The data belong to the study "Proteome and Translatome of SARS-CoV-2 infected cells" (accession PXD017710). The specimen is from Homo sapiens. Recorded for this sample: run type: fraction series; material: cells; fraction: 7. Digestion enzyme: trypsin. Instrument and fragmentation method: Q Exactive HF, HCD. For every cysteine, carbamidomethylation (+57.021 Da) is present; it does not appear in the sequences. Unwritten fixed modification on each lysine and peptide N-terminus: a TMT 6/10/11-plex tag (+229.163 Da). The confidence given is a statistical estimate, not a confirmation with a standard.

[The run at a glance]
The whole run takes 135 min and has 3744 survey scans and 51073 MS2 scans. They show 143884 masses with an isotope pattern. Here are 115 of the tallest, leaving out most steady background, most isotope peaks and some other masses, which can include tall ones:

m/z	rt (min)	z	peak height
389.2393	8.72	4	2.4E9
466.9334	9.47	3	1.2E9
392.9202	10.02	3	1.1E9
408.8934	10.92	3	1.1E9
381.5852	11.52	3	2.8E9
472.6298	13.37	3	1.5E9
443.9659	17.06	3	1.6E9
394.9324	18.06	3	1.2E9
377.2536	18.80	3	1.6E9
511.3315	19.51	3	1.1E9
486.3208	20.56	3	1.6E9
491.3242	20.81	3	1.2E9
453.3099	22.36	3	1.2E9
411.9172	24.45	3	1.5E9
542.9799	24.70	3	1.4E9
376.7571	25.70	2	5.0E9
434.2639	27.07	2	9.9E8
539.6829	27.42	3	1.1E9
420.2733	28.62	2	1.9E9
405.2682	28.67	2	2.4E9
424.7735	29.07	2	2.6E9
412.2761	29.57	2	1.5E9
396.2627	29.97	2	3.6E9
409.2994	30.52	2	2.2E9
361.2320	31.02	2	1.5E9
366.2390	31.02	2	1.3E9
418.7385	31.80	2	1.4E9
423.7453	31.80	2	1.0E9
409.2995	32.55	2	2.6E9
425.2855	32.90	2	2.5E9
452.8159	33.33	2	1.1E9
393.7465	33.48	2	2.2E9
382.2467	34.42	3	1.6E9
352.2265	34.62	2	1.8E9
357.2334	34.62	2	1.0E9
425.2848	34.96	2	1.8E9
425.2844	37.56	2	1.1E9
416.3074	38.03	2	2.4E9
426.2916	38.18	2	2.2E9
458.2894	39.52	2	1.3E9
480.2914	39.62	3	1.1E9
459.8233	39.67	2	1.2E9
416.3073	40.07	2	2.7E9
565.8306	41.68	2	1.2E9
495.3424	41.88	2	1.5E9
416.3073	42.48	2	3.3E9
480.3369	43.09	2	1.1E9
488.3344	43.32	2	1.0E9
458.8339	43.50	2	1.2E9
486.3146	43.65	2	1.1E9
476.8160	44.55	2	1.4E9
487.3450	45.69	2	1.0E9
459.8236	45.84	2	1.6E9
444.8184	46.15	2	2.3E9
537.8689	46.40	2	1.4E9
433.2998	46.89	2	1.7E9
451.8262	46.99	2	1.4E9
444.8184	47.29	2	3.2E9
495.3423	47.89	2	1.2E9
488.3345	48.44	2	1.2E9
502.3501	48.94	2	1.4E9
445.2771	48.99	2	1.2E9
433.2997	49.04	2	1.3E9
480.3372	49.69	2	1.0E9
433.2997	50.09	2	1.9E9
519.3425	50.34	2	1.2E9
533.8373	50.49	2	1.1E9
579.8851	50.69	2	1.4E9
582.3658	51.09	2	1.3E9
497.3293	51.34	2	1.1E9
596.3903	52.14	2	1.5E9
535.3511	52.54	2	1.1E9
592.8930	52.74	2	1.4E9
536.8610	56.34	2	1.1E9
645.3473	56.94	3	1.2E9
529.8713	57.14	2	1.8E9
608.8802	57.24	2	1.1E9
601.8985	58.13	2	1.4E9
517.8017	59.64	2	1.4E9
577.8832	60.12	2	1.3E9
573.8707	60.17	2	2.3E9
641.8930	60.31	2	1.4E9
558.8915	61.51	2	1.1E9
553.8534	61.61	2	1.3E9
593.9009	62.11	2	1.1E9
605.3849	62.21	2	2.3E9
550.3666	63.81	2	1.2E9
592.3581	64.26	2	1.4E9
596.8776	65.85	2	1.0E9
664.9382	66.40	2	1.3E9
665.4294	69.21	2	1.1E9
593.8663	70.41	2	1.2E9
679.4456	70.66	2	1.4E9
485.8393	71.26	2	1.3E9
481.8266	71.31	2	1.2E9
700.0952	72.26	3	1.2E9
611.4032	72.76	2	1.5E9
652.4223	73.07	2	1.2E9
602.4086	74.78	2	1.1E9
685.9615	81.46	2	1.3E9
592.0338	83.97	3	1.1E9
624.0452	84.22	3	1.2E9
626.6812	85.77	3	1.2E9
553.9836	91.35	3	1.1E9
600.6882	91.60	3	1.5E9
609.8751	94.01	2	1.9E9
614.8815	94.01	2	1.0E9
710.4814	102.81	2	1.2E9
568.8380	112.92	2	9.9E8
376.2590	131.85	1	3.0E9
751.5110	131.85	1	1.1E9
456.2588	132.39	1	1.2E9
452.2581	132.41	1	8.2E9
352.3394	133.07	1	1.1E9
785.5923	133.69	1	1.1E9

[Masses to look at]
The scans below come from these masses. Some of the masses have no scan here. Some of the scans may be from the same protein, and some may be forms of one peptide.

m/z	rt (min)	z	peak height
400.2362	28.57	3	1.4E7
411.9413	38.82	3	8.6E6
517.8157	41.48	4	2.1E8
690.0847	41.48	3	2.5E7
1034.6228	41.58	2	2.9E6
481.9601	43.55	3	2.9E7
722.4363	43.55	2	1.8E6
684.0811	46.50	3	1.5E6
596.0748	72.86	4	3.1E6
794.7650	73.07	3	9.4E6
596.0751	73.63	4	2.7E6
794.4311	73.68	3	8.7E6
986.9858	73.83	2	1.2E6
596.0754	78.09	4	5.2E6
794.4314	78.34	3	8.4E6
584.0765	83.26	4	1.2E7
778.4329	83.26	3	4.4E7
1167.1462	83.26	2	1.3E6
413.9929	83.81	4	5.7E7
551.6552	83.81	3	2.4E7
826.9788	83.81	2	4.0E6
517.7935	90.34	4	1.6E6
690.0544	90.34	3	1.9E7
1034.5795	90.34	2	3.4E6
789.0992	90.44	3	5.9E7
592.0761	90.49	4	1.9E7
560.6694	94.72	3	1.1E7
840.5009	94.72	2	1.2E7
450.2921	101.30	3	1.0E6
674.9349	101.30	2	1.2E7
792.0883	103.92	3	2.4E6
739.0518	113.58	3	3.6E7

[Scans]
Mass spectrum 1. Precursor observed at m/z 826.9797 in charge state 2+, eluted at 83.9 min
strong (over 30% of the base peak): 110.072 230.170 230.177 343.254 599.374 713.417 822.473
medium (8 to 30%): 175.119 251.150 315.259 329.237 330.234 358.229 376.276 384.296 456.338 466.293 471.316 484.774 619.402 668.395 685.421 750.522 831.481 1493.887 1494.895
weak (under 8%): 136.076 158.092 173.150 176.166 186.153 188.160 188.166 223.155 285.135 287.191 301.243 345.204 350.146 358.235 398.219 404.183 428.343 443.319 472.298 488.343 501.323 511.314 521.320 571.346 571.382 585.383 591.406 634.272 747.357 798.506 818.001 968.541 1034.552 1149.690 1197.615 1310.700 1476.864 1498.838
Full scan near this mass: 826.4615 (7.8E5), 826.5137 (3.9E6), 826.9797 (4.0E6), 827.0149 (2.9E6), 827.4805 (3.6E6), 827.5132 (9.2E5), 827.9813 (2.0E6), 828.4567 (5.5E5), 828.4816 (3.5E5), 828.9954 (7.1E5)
Assignment: LLYPDHFHLLR [99%]
Source protein: Serine/threonine-protein phosphatase 5 (PPP5C, P53041)
Explained peaks: 110.072 (imm. H), 136.076 (imm. Y), 158.092 (y1-NH3), 175.119 (y1), 230.170 (whole tag), 315.259 (a1), 343.254 (b1), 350.146 (PDH internal), 398.219 (FHL internal), 428.343 (a2), 456.338 (b2), 484.774 (b6 2+), 521.320 (y4-NH3), 591.406 (a3), 619.402 (b3), 634.272 (PDHFH internal), 747.357 (PDHFHL internal), 822.473 (y6), 831.481 (b5), 968.541 (b6), 1034.552 (y8), 1197.615 (y9), 1310.700 (y10)

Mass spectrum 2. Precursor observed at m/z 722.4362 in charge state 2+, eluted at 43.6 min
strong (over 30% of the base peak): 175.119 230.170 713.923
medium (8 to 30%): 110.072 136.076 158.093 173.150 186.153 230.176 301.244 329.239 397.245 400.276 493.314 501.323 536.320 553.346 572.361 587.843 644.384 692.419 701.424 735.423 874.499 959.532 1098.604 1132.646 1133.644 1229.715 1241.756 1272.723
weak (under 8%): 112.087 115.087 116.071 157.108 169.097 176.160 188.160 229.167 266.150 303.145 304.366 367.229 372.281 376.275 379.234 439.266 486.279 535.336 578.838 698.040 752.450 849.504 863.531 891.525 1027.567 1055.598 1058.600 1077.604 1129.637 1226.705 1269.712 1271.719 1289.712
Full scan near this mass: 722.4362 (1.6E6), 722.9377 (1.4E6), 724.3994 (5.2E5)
Assignment: VATAYRPPALR [99%]
Source protein: Eukaryotic translation initiation factor 2A (EIF2A, Q9BY44)
Explained peaks: 112.087 (imm. R-NH3), 136.076 (imm. Y), 157.108 (y1-H2O), 158.093 (y1-NH3), 169.097 (PA internal), 175.119 (y1), 230.170 (whole tag), 266.150 (PPA internal), 301.244 (a1), 329.239 (b1), 372.281 (a2), 379.234 (PPAL internal), 400.276 (b2), 439.266 (y4-NH3), 486.279 (b7-NH3 2+), 501.323 (b3), 536.320 (y5-NH3), 553.346 (y5), 572.361 (b4), 578.838 (b9 2+), 692.419 (y6-NH3), 713.923 (precursor-NH3 2+), 735.423 (b5), 863.531 (a6), 874.499 (b6-NH3), 891.525 (b6), 1027.567 (y9-NH3), 1098.604 (y10-NH3)

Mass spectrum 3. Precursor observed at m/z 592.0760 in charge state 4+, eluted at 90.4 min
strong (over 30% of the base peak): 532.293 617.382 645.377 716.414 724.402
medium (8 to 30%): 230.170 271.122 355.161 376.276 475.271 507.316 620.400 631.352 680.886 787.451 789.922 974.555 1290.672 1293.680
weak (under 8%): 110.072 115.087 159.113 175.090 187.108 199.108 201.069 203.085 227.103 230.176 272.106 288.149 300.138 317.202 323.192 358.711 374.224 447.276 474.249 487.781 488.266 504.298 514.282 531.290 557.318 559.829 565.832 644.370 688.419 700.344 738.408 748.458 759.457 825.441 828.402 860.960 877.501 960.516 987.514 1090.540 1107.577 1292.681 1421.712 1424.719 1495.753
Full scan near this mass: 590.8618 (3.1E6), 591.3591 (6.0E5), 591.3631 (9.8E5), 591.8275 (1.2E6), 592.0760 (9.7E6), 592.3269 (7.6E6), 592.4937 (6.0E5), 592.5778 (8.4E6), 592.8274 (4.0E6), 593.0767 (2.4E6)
Assignment: SGTGIAAMSVMRPEQIMK [99%]
Source protein: V-type proton ATPase 16 kDa proteolipid subunit c (ATP6V0C, P27449)
Explained peaks: 159.113 (SV-CO internal), 175.090 (AM-CO internal), 187.108 (SV internal), 199.108 (PE-CO internal), 203.085 (AM internal), 227.103 (PE internal), 230.170 (whole tag), 288.149 (MR internal), 317.202 (b1), 355.161 (PEQ internal), 374.224 (b2), 376.276 (y1), 447.276 (a3), 474.249 (SVMR internal), 475.271 (b3), 487.781 (y6 2+), 504.298 (a4), 507.316 (y2), 514.282 (b4-H2O), 532.293 (b4), 557.318 (y7-NH3 2+), 565.832 (y7 2+), 617.382 (a5), 620.400 (y3), 631.352 (y8 2+), 645.377 (b5), 680.886 (y9 2+), 688.419 (a6), 716.414 (b6), 724.402 (y10 2+), 748.458 (y4), 759.457 (a7), 787.451 (b7), 789.922 (y11 2+), 825.441 (y12 2+), 860.960 (y13 2+), 877.501 (y5), 974.555 (y6), 987.514 (b9-H2O)

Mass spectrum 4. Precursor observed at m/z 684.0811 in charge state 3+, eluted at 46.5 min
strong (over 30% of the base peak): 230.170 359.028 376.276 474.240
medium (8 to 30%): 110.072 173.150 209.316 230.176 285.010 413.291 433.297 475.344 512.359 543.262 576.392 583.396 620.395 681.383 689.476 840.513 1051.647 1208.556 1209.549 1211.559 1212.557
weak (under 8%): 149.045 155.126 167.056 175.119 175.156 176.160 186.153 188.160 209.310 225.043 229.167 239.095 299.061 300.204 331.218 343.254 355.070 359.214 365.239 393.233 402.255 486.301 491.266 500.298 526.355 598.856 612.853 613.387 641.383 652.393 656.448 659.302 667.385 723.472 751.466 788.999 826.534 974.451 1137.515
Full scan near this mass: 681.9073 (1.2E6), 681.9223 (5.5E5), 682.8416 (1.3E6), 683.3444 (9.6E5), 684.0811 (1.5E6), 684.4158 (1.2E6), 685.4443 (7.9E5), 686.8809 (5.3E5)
Assignment: EDS(-h2o)VKPGAHLTVK [90%]
Source protein: Heterogeneous nuclear ribonucleoprotein A3 (HNRNPA3, P51991)
Explained peaks: 110.072 (imm. H), 230.170 (whole tag), 331.218 (a1), 359.214 (b1), 376.276 (y1), 474.240 (b2), 475.344 (y2), 500.298 (b5 2+), 526.355 (S(-h2o)VK internal), 543.262 (b3), 576.392 (y3), 612.853 (b8 2+), 641.383 (DS(-h2o)VK internal), 681.383 (b9 2+), 689.476 (y4), 788.999 (y11 2+), 826.534 (y5), 1051.647 (y8)

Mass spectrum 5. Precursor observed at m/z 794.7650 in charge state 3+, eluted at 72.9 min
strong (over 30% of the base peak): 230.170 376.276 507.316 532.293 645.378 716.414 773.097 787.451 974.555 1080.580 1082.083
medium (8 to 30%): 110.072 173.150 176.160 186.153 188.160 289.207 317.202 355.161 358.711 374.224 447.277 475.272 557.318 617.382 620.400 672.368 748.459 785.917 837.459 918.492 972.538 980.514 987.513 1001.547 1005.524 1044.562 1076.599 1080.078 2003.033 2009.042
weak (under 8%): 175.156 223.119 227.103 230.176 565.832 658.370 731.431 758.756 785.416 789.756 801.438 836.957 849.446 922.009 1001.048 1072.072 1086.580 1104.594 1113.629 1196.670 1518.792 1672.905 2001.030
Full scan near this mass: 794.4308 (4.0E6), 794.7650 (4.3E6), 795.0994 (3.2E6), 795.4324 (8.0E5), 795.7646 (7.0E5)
Assignment: SGTGIAAMSVM(ox)RPEQIMK isolated at M+1 [99%]
Source protein: V-type proton ATPase 16 kDa proteolipid subunit c (ATP6V0C, P27449)
Explained peaks: 227.103 (PE internal), 230.170 (whole tag), 289.207 (a1), 317.202 (b1), 355.161 (PEQ internal), 374.224 (b2), 376.276 (y1), 447.277 (a3), 475.272 (b3), 507.316 (y2), 532.293 (b4), 557.318 (y7-NH3 2+), 565.832 (y7 2+), 617.382 (a5), 620.400 (y3), 645.378 (b5), 716.414 (b6), 731.431 (y4-NH3), 748.459 (y4), 773.097 (precursor-CH4SO 3+), 787.451 (b7), 918.492 (b8), 974.555 (y6), 987.513 (b9-H2O), 1005.524 (b9), 1076.599 (a10), 1086.580 (b10-H2O), 1104.594 (b10), 1113.629 (y7-NH3), 1672.905 (y13-CH4SO)

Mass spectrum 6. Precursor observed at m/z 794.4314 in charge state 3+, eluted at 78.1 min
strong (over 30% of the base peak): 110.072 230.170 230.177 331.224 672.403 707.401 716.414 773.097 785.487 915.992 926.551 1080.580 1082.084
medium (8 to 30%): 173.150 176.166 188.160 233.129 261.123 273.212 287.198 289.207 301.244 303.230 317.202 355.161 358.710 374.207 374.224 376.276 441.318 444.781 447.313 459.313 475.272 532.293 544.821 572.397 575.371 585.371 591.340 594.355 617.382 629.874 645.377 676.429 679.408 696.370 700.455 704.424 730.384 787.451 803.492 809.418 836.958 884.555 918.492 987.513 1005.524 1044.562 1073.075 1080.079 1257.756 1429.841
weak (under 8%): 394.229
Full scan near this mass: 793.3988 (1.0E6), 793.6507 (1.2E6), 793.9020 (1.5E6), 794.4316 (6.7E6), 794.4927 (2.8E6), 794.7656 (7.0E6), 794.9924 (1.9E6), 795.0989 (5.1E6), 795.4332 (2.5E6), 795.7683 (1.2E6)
Relative to scan 3, this peptide measures about 16.00 Da heavier. Recurring here: that scan's b1, b2, b3, b4, b5, b6, b7 and y1.
Assignment: SGTGIAAMSVMRPEQIM(ox)K [99%]
Source protein: V-type proton ATPase 16 kDa proteolipid subunit c (ATP6V0C, P27449)
Explained peaks: 230.170 (whole tag), 289.207 (a1), 317.202 (b1), 374.224 (b2), 376.276 (y1), 459.313 (y2-CH4SO), 475.272 (b3), 532.293 (b4), 572.397 (y3-CH4SO), 617.382 (a5), 645.377 (b5), 696.370 (b12 2+), 700.455 (y4-CH4SO), 716.414 (b6), 773.097 (precursor-CH4SO 3+), 787.451 (b7), 809.418 (b14 2+), 918.492 (b8), 926.551 (y6-CH4SO), 987.513 (b9-H2O), 1005.524 (b9)

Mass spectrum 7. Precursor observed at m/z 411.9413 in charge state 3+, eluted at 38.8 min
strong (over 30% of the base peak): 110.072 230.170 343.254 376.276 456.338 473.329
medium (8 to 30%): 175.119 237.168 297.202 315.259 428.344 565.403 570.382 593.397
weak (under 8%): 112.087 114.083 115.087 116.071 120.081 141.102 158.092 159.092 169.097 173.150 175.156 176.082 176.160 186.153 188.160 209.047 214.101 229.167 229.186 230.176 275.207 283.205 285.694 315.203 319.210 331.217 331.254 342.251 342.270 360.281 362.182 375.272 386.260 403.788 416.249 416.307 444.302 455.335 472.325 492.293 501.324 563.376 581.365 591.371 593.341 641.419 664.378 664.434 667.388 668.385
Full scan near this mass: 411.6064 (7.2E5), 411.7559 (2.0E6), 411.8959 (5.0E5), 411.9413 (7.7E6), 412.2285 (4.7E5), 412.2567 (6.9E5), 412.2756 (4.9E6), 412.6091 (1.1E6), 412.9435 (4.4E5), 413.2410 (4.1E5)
Assignment: LLHAPPK [99%]
Source protein: Acidic fibroblast growth factor intracellular-binding protein (FIBP, O43427)
Explained peaks: 110.072 (imm. H), 141.102 (AP-CO internal), 169.097 (AP internal), 230.170 (whole tag), 237.168 (y2 2+), 285.694 (y3 2+), 297.202 (b3 2+), 315.259 (a1), 343.254 (b1), 376.276 (y1), 428.344 (a2), 456.338 (b2), 473.329 (y2), 565.403 (a3), 570.382 (y3), 593.397 (b3), 641.419 (y4), 664.434 (b4)

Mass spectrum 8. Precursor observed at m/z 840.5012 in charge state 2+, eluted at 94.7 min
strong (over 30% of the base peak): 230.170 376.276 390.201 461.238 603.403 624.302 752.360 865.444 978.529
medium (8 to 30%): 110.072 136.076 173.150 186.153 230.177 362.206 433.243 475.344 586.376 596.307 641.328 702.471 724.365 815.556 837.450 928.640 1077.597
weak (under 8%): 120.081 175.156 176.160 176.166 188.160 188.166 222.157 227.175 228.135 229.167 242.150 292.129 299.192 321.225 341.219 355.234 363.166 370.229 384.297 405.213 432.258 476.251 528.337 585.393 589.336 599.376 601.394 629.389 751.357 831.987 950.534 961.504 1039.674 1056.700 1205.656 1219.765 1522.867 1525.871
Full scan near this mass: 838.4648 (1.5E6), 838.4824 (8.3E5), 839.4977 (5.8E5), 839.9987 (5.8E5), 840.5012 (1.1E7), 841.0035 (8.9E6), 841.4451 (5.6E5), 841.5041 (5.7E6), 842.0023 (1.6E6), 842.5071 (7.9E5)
Assignment: CAYQILVQVK [99%]
Source protein: Serine/threonine-protein phosphatase 5 (PPP5C, P53041)
Explained peaks: 136.076 (imm. Y), 227.175 (IL internal), 228.135 (VQ internal), 230.170 (whole tag), 242.150 (QI internal), 292.129 (YQ internal), 341.219 (LVQ internal), 355.234 (QIL internal), 362.206 (a1), 363.166 (AYQ internal), 376.276 (y1), 390.201 (b1), 405.213 (YQI internal), 433.243 (a2), 461.238 (b2), 475.344 (y2), 476.251 (AYQI internal), 585.393 (y3-H2O), 586.376 (y3-NH3), 596.307 (a3), 603.403 (y3), 624.302 (b3), 702.471 (y4), 724.365 (a4), 752.360 (b4), 815.556 (y5), 831.987 (precursor-NH3 2+), 837.450 (a5), 865.444 (b5), 928.640 (y6), 950.534 (a6), 961.504 (b6-NH3), 978.529 (b6), 1039.674 (y7-NH3), 1056.700 (y7), 1077.597 (b7), 1205.656 (b8), 1219.765 (y8)

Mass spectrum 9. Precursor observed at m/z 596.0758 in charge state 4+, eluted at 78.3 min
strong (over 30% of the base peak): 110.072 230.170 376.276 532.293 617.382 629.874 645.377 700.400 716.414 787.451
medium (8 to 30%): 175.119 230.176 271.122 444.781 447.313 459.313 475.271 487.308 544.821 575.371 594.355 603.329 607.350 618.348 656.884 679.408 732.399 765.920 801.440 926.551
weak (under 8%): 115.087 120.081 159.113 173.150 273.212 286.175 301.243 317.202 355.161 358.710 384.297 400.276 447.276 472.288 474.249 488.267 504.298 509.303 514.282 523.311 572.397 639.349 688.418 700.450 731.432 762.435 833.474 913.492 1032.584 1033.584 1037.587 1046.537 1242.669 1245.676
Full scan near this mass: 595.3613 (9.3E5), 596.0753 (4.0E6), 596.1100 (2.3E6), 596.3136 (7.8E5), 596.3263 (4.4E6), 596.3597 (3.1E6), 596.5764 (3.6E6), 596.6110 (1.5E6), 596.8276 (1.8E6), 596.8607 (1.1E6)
Same neutral mass as scan 6, at another charge and at about the same time. The peaks in common include scan 6's b1, b3, b4, b5, b6, b7 and y1.
Assignment: SGTGIAAMSVMRPEQIM(ox)K [80%]; or SGTGIAAMSVM(ox)RPEQIMK [15%]
Source protein: V-type proton ATPase 16 kDa proteolipid subunit c (ATP6V0C, P27449)
Explained peaks for the first candidate: 230.170 (whole tag), 317.202 (b1), 355.161 (PEQ internal), 376.276 (y1), 447.276 (a3), 459.313 (y2-CH4SO), 474.249 (SVMR internal), 475.271 (b3), 504.298 (a4), 514.282 (b4-H2O), 523.311 (y2), 532.293 (b4), 572.397 (y3-CH4SO), 607.350 (y8-CH4SO 2+), 617.382 (a5), 639.349 (y8 2+), 645.377 (b5), 688.418 (a6), 700.400 (y10-CH4SO 2+), 700.450 (y4-CH4SO), 716.414 (b6), 732.399 (y10 2+), 787.451 (b7), 926.551 (y6-CH4SO)

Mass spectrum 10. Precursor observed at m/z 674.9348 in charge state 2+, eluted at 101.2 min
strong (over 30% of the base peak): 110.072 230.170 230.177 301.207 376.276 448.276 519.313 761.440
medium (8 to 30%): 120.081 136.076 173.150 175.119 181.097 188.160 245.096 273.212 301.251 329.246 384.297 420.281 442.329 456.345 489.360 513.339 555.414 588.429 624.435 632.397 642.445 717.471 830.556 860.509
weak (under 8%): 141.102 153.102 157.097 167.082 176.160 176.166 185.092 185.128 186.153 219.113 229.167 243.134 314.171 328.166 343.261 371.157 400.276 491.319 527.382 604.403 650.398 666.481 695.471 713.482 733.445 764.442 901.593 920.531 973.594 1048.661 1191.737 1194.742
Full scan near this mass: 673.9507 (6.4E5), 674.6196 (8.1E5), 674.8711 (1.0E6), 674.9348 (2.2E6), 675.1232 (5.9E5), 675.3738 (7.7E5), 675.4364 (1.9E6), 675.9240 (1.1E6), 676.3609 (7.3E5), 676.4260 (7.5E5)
Assignment: AFALEVIK [99%]
Source protein: Inorganic pyrophosphatase 2, mitochondrial (PPA2, Q9H2U2)
Explained peaks: 120.081 (imm. F), 185.128 (AL internal), 219.113 (FA internal), 230.170 (whole tag), 243.134 (LE internal), 273.212 (a1), 301.207 (b1), 314.171 (ALE internal), 376.276 (y1), 420.281 (a2), 448.276 (b2), 489.360 (y2), 491.319 (a3), 519.313 (b3), 588.429 (y3), 604.403 (a4), 632.397 (b4), 717.471 (y4), 733.445 (a5), 761.440 (b5), 830.556 (y5), 860.509 (b6), 901.593 (y6), 973.594 (b7), 1048.661 (y7)

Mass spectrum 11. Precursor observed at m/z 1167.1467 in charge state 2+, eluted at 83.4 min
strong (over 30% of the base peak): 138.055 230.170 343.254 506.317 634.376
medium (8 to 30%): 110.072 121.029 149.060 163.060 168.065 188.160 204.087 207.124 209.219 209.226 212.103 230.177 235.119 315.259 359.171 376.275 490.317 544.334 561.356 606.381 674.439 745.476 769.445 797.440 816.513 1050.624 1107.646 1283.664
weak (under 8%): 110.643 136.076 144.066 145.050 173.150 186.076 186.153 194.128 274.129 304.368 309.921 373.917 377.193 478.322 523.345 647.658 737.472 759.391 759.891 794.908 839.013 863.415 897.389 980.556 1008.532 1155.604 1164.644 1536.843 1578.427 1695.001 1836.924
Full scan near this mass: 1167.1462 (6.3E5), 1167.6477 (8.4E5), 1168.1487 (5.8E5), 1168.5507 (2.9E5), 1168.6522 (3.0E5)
Assignment: LYQYPNFAGPHAALANK [99%]
Source protein: Eukaryotic translation initiation factor 2A (EIF2A, Q9BY44)
Explained peaks: 110.072 (imm. H), 136.076 (imm. Y), 207.124 (PH-CO internal), 212.103 (PN internal), 230.170 (whole tag), 235.119 (PH internal), 315.259 (a1), 343.254 (b1), 359.171 (PNF internal), 376.275 (y1), 377.193 (PHAA internal), 478.322 (a2), 490.317 (y2), 506.317 (b2), 544.334 (y3-NH3), 561.356 (y3), 606.381 (a3), 634.376 (b3), 674.439 (y4), 745.476 (y5), 759.391 (b11 2+), 759.891 (b11 2+ isotope), 769.445 (a4), 794.908 (b12 2+), 797.440 (b4), 816.513 (y6), 1008.532 (b6), 1050.624 (y8), 1107.646 (y9), 1155.604 (b7), 1283.664 (b9), 1536.843 (y13)

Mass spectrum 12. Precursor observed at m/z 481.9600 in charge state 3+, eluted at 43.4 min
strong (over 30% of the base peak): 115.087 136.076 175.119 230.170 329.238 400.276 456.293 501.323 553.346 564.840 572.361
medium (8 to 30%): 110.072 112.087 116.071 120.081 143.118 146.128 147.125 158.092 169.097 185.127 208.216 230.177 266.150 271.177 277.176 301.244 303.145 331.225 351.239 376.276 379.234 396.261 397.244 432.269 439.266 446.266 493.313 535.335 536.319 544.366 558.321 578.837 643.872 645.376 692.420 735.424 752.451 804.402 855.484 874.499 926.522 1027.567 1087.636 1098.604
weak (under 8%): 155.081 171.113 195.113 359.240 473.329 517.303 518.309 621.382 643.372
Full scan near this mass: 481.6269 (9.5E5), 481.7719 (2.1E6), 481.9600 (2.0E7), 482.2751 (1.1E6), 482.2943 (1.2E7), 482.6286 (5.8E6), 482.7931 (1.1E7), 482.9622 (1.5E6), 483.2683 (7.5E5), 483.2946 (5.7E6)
Same neutral mass as scan 2, at another charge and at about the same time. Recurring here: that scan's b1, b2, b3, b4, b5, b9 2+, y1 and y5.
Assignment: VATAYRPPALR [99%]
Source protein: Eukaryotic translation initiation factor 2A (EIF2A, Q9BY44)
Explained peaks: 112.087 (imm. R-NH3), 136.076 (imm. Y), 158.092 (y1-NH3), 169.097 (PA internal), 175.119 (y1), 185.127 (AL internal), 195.113 (PP internal), 230.170 (whole tag), 266.150 (PPA internal), 271.177 (y2-NH3), 277.176 (y5 2+), 301.244 (a1), 329.238 (b1), 359.240 (y3), 379.234 (PPAL internal), 400.276 (b2), 439.266 (y4-NH3), 446.266 (b6 2+), 456.293 (y4), 473.329 (a3), 501.323 (b3), 536.319 (y5-NH3), 544.366 (a4), 553.346 (y5), 558.321 (y10 2+), 572.361 (b4), 578.837 (b9 2+), 692.420 (y6-NH3), 735.424 (b5), 855.484 (y7-NH3), 874.499 (b6-NH3), 926.522 (y8-NH3), 1027.567 (y9-NH3), 1098.604 (y10-NH3)

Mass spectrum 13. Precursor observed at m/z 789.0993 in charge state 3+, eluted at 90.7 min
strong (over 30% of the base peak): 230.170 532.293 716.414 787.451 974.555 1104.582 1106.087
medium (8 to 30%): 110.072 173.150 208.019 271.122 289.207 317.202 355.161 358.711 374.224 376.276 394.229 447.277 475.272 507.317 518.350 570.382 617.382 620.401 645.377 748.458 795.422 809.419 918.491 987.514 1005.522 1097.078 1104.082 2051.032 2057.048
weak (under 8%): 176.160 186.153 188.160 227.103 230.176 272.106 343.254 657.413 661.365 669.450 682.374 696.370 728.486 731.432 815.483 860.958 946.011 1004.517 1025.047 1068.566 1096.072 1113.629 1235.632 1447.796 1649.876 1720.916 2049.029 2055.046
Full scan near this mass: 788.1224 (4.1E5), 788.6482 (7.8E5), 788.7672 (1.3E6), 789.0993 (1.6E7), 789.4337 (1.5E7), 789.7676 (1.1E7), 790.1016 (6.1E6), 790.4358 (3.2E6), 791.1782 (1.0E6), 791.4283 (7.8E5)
Same neutral mass as scan 3, at another charge and at about the same time. The peaks in common include that scan's b6, b7, y1, y2, y3, y4, y6 and y13 2+.
Assignment: SGTGIAAMSVMRPEQIMK [99%]
Source protein: V-type proton ATPase 16 kDa proteolipid subunit c (ATP6V0C, P27449)
Explained peaks: 227.103 (PE internal), 230.170 (whole tag), 289.207 (a1), 317.202 (b1), 355.161 (PEQ internal), 374.224 (b2), 376.276 (y1), 447.277 (a3), 475.272 (b3), 507.317 (y2), 532.293 (b4), 617.382 (a5), 620.401 (y3), 645.377 (b5), 696.370 (b12 2+), 716.414 (b6), 731.432 (y4-NH3), 748.458 (y4), 787.451 (b7), 809.419 (b14 2+), 860.958 (y13 2+), 918.491 (b8), 946.011 (y15 2+), 974.555 (y6), 987.514 (b9-H2O), 1005.522 (b9), 1025.047 (y17 2+), 1104.582 (b10), 1113.629 (y7-NH3), 1235.632 (b11), 1447.796 (y10), 1649.876 (y12), 1720.916 (y13)

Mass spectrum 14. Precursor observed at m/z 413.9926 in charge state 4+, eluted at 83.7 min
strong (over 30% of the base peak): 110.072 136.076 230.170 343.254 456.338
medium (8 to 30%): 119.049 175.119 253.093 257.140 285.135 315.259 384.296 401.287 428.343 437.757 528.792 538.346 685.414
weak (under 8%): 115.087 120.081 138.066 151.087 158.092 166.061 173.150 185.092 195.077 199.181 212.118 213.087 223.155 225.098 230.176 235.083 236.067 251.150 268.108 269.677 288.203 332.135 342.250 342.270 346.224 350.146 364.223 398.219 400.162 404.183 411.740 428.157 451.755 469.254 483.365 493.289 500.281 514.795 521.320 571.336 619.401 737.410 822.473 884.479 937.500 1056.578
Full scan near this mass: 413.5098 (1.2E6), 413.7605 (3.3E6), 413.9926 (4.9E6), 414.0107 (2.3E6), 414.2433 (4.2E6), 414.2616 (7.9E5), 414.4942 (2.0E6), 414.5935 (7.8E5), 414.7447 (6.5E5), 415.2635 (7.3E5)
Same neutral mass as scan 1, at another charge and at about the same time. The peaks in common include scan 1's b1, b2, b3, y1 and y6.
Assignment: LLYPDHFHLLR [99%]
Source protein: Serine/threonine-protein phosphatase 5 (PPP5C, P53041)
Explained peaks: 110.072 (imm. H), 120.081 (imm. F), 136.076 (imm. Y), 158.092 (y1-NH3), 175.119 (y1), 185.092 (PD-CO internal), 213.087 (PD internal), 223.155 (HL-CO internal), 225.098 (DH-CO internal), 230.170 (whole tag), 251.150 (HL internal), 253.093 (DH internal), 257.140 (HF-CO internal), 269.677 (y4 2+), 285.135 (HF internal), 288.203 (y2), 315.259 (a1), 343.254 (b1), 350.146 (PDH internal), 398.219 (FHL internal), 400.162 (DHF internal), 401.287 (y3), 411.740 (y6 2+), 428.343 (a2), 456.338 (b2), 469.254 (y7 2+), 521.320 (y4-NH3), 538.346 (y4), 619.401 (b3), 685.414 (y5), 822.473 (y6), 937.500 (y7)

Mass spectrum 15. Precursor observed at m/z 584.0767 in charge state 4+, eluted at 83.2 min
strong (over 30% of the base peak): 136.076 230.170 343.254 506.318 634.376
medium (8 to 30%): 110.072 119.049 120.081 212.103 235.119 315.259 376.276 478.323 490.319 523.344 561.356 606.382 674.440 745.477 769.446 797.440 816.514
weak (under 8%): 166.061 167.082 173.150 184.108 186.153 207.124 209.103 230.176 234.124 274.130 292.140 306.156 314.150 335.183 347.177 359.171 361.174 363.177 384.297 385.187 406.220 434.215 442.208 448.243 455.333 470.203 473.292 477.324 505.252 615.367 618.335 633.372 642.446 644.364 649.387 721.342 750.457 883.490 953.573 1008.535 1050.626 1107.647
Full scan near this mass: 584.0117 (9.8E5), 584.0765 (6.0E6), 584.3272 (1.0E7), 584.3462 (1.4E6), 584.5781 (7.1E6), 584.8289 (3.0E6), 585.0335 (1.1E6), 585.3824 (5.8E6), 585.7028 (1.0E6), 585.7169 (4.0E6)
The same neutral mass as scan 11, at another charge and at about the same time. Shared peaks include that scan's y1, y2, y3, y4, y5, y6, y8 and y9.
Assignment: LYQYPNFAGPHAALANK [99%]
Source protein: Eukaryotic translation initiation factor 2A (EIF2A, Q9BY44)
Explained peaks: 110.072 (imm. H), 120.081 (imm. F), 136.076 (imm. Y), 184.108 (PN-CO internal), 207.124 (PH-CO internal), 209.103 (HA internal), 212.103 (PN internal), 230.170 (whole tag), 235.119 (PH internal), 292.140 (GPH internal), 306.156 (PHA internal), 315.259 (a1), 343.254 (b1), 359.171 (PNF internal), 363.177 (AGPH internal), 376.276 (y1), 473.292 (y2-NH3), 478.323 (a2), 490.319 (y2), 506.318 (b2), 561.356 (y3), 606.382 (a3), 634.376 (b3), 674.440 (y4), 745.477 (y5), 769.446 (a4), 797.440 (b4), 816.514 (y6), 953.573 (y7), 1008.535 (b6), 1050.626 (y8), 1107.647 (y9)

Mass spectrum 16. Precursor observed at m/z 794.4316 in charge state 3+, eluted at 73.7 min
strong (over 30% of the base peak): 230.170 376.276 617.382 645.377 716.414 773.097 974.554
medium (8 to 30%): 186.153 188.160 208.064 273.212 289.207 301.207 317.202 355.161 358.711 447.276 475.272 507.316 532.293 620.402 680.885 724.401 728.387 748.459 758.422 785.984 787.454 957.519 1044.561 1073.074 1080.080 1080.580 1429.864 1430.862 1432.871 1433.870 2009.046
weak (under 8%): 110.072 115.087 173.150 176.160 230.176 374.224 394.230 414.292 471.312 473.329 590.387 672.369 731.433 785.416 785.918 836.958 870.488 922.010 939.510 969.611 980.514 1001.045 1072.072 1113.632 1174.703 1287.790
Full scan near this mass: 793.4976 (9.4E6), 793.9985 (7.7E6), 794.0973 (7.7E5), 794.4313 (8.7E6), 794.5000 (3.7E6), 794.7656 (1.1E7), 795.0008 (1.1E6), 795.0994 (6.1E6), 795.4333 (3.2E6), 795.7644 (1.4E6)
The same precursor as scan 6, but 4 min earlier. A modification may sit on another residue here, which would move the fragments between the two sites. Shared peaks include scan 6's b1, b2, b3, b4, b5, b6, b7 and y1.
Assignment: SGTGIAAM(ox)SVMRPEQIMK [98%]
Source protein: V-type proton ATPase 16 kDa proteolipid subunit c (ATP6V0C, P27449)
Explained peaks: 230.170 (whole tag), 289.207 (a1), 317.202 (b1), 355.161 (PEQ internal), 374.224 (b2), 376.276 (y1), 447.276 (a3), 475.272 (b3), 507.316 (y2), 532.293 (b4), 617.382 (a5), 620.402 (y3), 645.377 (b5), 672.369 (y9-NH3 2+), 680.885 (y9 2+), 716.414 (b6), 724.401 (y10 2+), 731.433 (y4-NH3), 748.459 (y4), 773.097 (precursor-CH4SO 3+), 787.454 (b7), 870.488 (b8-CH4SO), 957.519 (b9-CH4SO), 974.554 (y6), 1113.632 (y7-NH3)

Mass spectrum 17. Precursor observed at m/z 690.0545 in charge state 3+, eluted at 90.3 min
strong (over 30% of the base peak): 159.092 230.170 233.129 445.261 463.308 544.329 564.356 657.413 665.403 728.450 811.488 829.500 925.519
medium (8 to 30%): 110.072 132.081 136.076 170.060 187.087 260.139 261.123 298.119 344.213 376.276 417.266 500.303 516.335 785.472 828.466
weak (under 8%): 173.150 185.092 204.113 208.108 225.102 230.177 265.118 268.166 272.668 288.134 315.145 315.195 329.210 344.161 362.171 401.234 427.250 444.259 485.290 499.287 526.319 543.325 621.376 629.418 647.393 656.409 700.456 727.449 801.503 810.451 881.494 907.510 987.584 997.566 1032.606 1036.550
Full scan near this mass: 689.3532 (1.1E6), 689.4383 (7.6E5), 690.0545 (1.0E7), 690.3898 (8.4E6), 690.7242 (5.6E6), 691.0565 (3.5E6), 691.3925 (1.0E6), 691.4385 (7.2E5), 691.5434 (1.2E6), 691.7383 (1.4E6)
Assignment: NTVLATWQPYTTSK [99%]
Source protein: Eukaryotic translation initiation factor 2A (EIF2A, Q9BY44)
Explained peaks: 136.076 (imm. Y), 159.092 (imm. W), 230.170 (whole tag), 233.129 (PY-CO internal), 260.139 (TW-CO internal), 261.123 (PY internal), 265.118 (YT internal), 288.134 (TW internal), 315.145 (WQ internal), 344.161 (PYT-H2O internal), 344.213 (b1), 362.171 (PYT internal), 376.276 (y1), 417.266 (a2), 427.250 (b2-H2O), 445.261 (b2), 463.308 (y2), 516.335 (a3), 526.319 (b3-H2O), 544.329 (b3), 564.356 (y3), 629.418 (a4), 647.393 (y4-H2O), 657.413 (b4), 665.403 (y4), 700.456 (a5), 728.450 (b5), 801.503 (a6), 810.451 (y5-H2O), 811.488 (b6-H2O), 828.466 (y5), 829.500 (b6), 907.510 (y6-H2O), 925.519 (y6), 997.566 (b7-H2O), 1036.550 (y7-NH3)

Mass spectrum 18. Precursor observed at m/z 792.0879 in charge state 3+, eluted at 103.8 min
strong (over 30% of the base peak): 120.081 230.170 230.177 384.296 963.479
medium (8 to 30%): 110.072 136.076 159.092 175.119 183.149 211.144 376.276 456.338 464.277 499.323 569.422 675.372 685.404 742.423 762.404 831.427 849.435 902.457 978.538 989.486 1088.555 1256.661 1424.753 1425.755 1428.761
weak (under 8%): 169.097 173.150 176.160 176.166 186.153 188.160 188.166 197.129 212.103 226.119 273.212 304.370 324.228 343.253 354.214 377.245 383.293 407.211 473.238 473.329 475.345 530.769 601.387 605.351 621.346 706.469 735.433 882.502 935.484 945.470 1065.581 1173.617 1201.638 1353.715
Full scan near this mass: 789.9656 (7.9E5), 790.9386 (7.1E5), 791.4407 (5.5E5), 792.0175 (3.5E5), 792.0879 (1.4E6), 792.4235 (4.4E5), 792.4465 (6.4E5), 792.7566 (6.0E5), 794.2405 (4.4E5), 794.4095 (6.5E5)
Assignment: none found

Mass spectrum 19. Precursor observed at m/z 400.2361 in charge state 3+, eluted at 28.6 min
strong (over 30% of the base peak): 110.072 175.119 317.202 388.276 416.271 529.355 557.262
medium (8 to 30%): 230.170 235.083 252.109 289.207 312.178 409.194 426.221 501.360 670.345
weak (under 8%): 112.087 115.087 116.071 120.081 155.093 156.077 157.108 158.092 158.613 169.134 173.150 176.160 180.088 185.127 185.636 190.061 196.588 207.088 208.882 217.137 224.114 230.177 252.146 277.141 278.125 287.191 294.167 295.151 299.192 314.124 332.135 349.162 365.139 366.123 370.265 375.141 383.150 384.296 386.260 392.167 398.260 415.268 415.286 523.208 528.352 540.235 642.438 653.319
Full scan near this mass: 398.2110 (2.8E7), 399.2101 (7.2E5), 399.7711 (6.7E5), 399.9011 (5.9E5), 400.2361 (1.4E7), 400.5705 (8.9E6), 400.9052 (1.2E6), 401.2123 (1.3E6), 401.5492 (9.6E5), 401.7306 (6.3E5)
Assignment: SVIIMNHR [99%]
Source protein: Lysocardiolipin acyltransferase 1 (LCLAT1, Q6UWP7)
Explained peaks: 110.072 (imm. H), 112.087 (imm. R-NH3), 157.108 (y1-H2O), 158.092 (y1-NH3), 175.119 (y1), 224.114 (NH-CO internal), 230.170 (whole tag), 252.109 (NH internal), 289.207 (a1), 294.167 (y2-H2O), 295.151 (y2-NH3), 312.178 (y2), 317.202 (b1), 383.150 (MNH internal), 388.276 (a2), 398.260 (b2-H2O), 409.194 (y3-NH3), 416.271 (b2), 426.221 (y3), 501.360 (a3), 529.355 (b3), 540.235 (y4-NH3), 557.262 (y4), 642.438 (b4), 653.319 (y5-NH3), 670.345 (y5)

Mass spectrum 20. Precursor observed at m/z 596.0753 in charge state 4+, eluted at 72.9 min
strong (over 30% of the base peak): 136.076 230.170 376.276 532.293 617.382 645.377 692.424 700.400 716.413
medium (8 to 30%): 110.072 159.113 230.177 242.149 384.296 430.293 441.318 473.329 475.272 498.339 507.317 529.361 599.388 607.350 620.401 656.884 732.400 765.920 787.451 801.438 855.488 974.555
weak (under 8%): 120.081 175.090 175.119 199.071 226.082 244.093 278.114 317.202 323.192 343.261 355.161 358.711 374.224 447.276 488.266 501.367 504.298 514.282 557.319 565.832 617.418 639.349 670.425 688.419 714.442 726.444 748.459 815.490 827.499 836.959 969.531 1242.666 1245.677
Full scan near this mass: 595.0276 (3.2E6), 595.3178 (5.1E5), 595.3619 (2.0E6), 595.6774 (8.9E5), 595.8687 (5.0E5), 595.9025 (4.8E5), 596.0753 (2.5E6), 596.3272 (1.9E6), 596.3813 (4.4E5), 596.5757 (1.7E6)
Same neutral mass as scan 6, in a different charge state, but 5 min earlier. A modification may sit on another residue here, which would move the fragments between the two sites. Shared peaks include that scan's b1, b2, b3, b4, b5, b6, b7 and y1.
Assignment: SGTGIAAMSVM(ox)RPEQIMK [98%]
Source protein: V-type proton ATPase 16 kDa proteolipid subunit c (ATP6V0C, P27449)
Explained peaks: 230.170 (whole tag), 242.149 (QI internal), 317.202 (b1), 355.161 (PEQ internal), 374.224 (b2), 376.276 (y1), 447.276 (a3), 475.272 (b3), 504.298 (a4), 507.317 (y2), 514.282 (b4-H2O), 532.293 (b4), 557.319 (y7-NH3 2+), 565.832 (y7 2+), 607.350 (y8-CH4SO 2+), 617.382 (a5), 620.401 (y3), 639.349 (y8 2+), 645.377 (b5), 688.419 (a6), 700.400 (y10-CH4SO 2+), 716.413 (b6), 732.400 (y10 2+), 748.459 (y4), 787.451 (b7), 974.555 (y6)

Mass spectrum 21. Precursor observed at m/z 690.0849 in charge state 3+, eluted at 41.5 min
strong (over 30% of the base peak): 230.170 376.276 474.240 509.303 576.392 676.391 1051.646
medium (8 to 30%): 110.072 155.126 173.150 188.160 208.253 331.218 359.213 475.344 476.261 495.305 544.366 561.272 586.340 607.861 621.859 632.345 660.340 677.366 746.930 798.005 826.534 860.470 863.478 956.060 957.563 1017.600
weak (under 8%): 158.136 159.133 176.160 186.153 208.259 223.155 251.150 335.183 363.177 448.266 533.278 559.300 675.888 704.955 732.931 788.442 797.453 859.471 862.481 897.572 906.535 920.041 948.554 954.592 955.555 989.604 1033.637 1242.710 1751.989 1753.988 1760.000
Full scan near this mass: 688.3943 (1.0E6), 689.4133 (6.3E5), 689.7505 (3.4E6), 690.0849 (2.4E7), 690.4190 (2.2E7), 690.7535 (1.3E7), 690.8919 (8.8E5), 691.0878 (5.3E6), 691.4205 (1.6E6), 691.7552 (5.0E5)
Compared with scan 4, this peptide measures about 18.01 Da heavier. Recurring here: scan 4's b1, b2, y1, y2, y3, y5 and y8. Moved by the same mass, divided by the ion's charge: that scan's b3 to 561.272, b5 2+ to 509.303, b8 2+ to 621.859, y11 2+ to 798.005.
Assignment: EDSVKPGAHLTVK [99%]
Source protein: Heterogeneous nuclear ribonucleoprotein A3 (HNRNPA3, P51991)
Explained peaks: 110.072 (imm. H), 223.155 (HL-CO internal), 230.170 (whole tag), 251.150 (HL internal), 331.218 (a1), 359.213 (b1), 363.177 (PGAH internal), 376.276 (y1), 474.240 (b2), 475.344 (y2), 476.261 (PGAHL internal), 509.303 (b5 2+), 533.278 (a3), 544.366 (SVK internal), 561.272 (b3), 576.392 (y3), 586.340 (b7 2+), 621.859 (b8 2+), 632.345 (a4), 660.340 (b4), 704.955 (y9 2+), 746.930 (b10 2+), 788.442 (b11-H2O 2+), 797.453 (b11 2+), 798.005 (y11 2+), 826.534 (y5), 897.572 (y6), 954.592 (y7), 989.604 (a5), 1017.600 (b5), 1033.637 (y8-H2O), 1051.646 (y8), 1242.710 (b8)

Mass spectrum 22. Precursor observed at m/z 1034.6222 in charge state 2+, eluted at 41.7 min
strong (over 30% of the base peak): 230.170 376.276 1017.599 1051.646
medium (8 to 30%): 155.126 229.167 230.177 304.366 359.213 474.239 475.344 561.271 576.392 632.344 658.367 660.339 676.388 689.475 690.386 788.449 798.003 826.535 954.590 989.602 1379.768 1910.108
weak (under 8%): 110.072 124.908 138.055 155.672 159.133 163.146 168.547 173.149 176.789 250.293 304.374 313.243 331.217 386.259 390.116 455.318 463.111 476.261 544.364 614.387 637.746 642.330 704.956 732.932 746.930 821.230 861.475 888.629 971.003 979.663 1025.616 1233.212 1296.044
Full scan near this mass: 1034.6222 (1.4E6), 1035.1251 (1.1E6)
Same neutral mass as scan 21, in a different charge state and at about the same time. The peaks in common include scan 21's y1, y2, y3, y5, y7, y8, y9 2+ and y11 2+.
Assignment: EDSVKPGAHLTVK [99%]
Source protein: Heterogeneous nuclear ribonucleoprotein A3 (HNRNPA3, P51991)
Explained peaks: 110.072 (imm. H), 230.170 (whole tag), 331.217 (a1), 359.213 (b1), 376.276 (y1), 455.318 (KP internal), 474.239 (b2), 475.344 (y2), 476.261 (PGAHL internal), 544.364 (SVK internal), 561.271 (b3), 576.392 (y3), 632.344 (a4), 642.330 (b4-H2O), 660.339 (b4), 689.475 (y4), 690.386 (b9 2+), 704.956 (y9 2+), 746.930 (b10 2+), 788.449 (b11-H2O 2+), 798.003 (y11 2+), 826.535 (y5), 954.590 (y7), 989.602 (a5), 1017.599 (b5), 1025.616 (precursor-H2O 2+), 1051.646 (y8), 1379.768 (b9)

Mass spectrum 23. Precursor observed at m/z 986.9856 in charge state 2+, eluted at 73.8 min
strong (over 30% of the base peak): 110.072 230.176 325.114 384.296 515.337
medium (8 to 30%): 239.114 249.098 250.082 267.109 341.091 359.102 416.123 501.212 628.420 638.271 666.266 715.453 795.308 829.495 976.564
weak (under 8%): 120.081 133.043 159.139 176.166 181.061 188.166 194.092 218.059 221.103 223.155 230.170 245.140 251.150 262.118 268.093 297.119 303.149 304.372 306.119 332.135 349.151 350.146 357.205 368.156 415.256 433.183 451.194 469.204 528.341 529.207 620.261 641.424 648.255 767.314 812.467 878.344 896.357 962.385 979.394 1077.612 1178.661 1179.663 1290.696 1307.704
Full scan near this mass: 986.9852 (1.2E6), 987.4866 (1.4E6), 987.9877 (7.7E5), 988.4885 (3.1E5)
Assignment: unidentified

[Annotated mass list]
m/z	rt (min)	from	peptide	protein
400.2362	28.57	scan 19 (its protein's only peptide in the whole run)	SVIIMNHR	LCLAT1 (rests on one peptide)
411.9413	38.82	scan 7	LLHAPPK	FIBP
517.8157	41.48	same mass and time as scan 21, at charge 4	EDSVKPGAHLTVK	HNRNPA3
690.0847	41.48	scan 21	EDSVKPGAHLTVK	HNRNPA3
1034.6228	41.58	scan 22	EDSVKPGAHLTVK	HNRNPA3
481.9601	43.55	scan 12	VATAYRPPALR	EIF2A
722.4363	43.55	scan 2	VATAYRPPALR	EIF2A
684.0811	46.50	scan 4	EDS(-h2o)VKPGAHLTVK	HNRNPA3
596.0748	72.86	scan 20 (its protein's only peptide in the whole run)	SGTGIAAMSVM(ox)RPEQIMK	ATP6V0C (rests on one peptide)
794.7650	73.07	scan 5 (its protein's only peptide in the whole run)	SGTGIAAMSVM(ox)RPEQIMK isolated at M+1	ATP6V0C (rests on one peptide)
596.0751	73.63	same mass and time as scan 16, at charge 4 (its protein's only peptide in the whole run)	SGTGIAAM(ox)SVMRPEQIMK	ATP6V0C (rests on one peptide)
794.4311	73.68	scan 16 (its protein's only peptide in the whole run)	SGTGIAAM(ox)SVMRPEQIMK	ATP6V0C (rests on one peptide)
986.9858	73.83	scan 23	no label	-
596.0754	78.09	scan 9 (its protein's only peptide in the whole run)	SGTGIAAMSVMRPEQIM(ox)K (site uncertain)	ATP6V0C (rests on one peptide)
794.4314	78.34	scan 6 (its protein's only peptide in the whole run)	SGTGIAAMSVMRPEQIM(ox)K	ATP6V0C (rests on one peptide)
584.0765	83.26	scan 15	LYQYPNFAGPHAALANK	EIF2A
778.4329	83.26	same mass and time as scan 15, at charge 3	LYQYPNFAGPHAALANK	EIF2A
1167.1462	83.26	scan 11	LYQYPNFAGPHAALANK	EIF2A
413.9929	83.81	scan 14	LLYPDHFHLLR	PPP5C
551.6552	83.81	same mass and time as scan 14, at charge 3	LLYPDHFHLLR	PPP5C
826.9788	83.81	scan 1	LLYPDHFHLLR	PPP5C
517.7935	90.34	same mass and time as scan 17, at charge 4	NTVLATWQPYTTSK	EIF2A
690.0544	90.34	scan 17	NTVLATWQPYTTSK	EIF2A
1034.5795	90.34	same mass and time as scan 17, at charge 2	NTVLATWQPYTTSK	EIF2A
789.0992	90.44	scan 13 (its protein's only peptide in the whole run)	SGTGIAAMSVMRPEQIMK	ATP6V0C (rests on one peptide)
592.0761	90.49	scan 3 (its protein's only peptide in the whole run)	SGTGIAAMSVMRPEQIMK	ATP6V0C (rests on one peptide)
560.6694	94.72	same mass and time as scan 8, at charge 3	CAYQILVQVK	PPP5C
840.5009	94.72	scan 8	CAYQILVQVK	PPP5C
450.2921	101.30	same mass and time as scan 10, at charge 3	AFALEVIK	PPA2
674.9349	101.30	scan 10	AFALEVIK	PPA2
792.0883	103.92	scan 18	no label	-
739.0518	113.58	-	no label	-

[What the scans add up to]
- Scans 1, 8 and 14: 2 peptides of Serine/threonine-protein phosphatase 5 (PPP5C, P53041). These scans cover residues 208-217 and 291-301 of its 499 residues.
- Scans 2, 11, 12, 15 and 17: 3 peptides of Eukaryotic translation initiation factor 2A (EIF2A, Q9BY44). These scans cover residues 87-100, 200-216 and 442-452 of its 585 residues.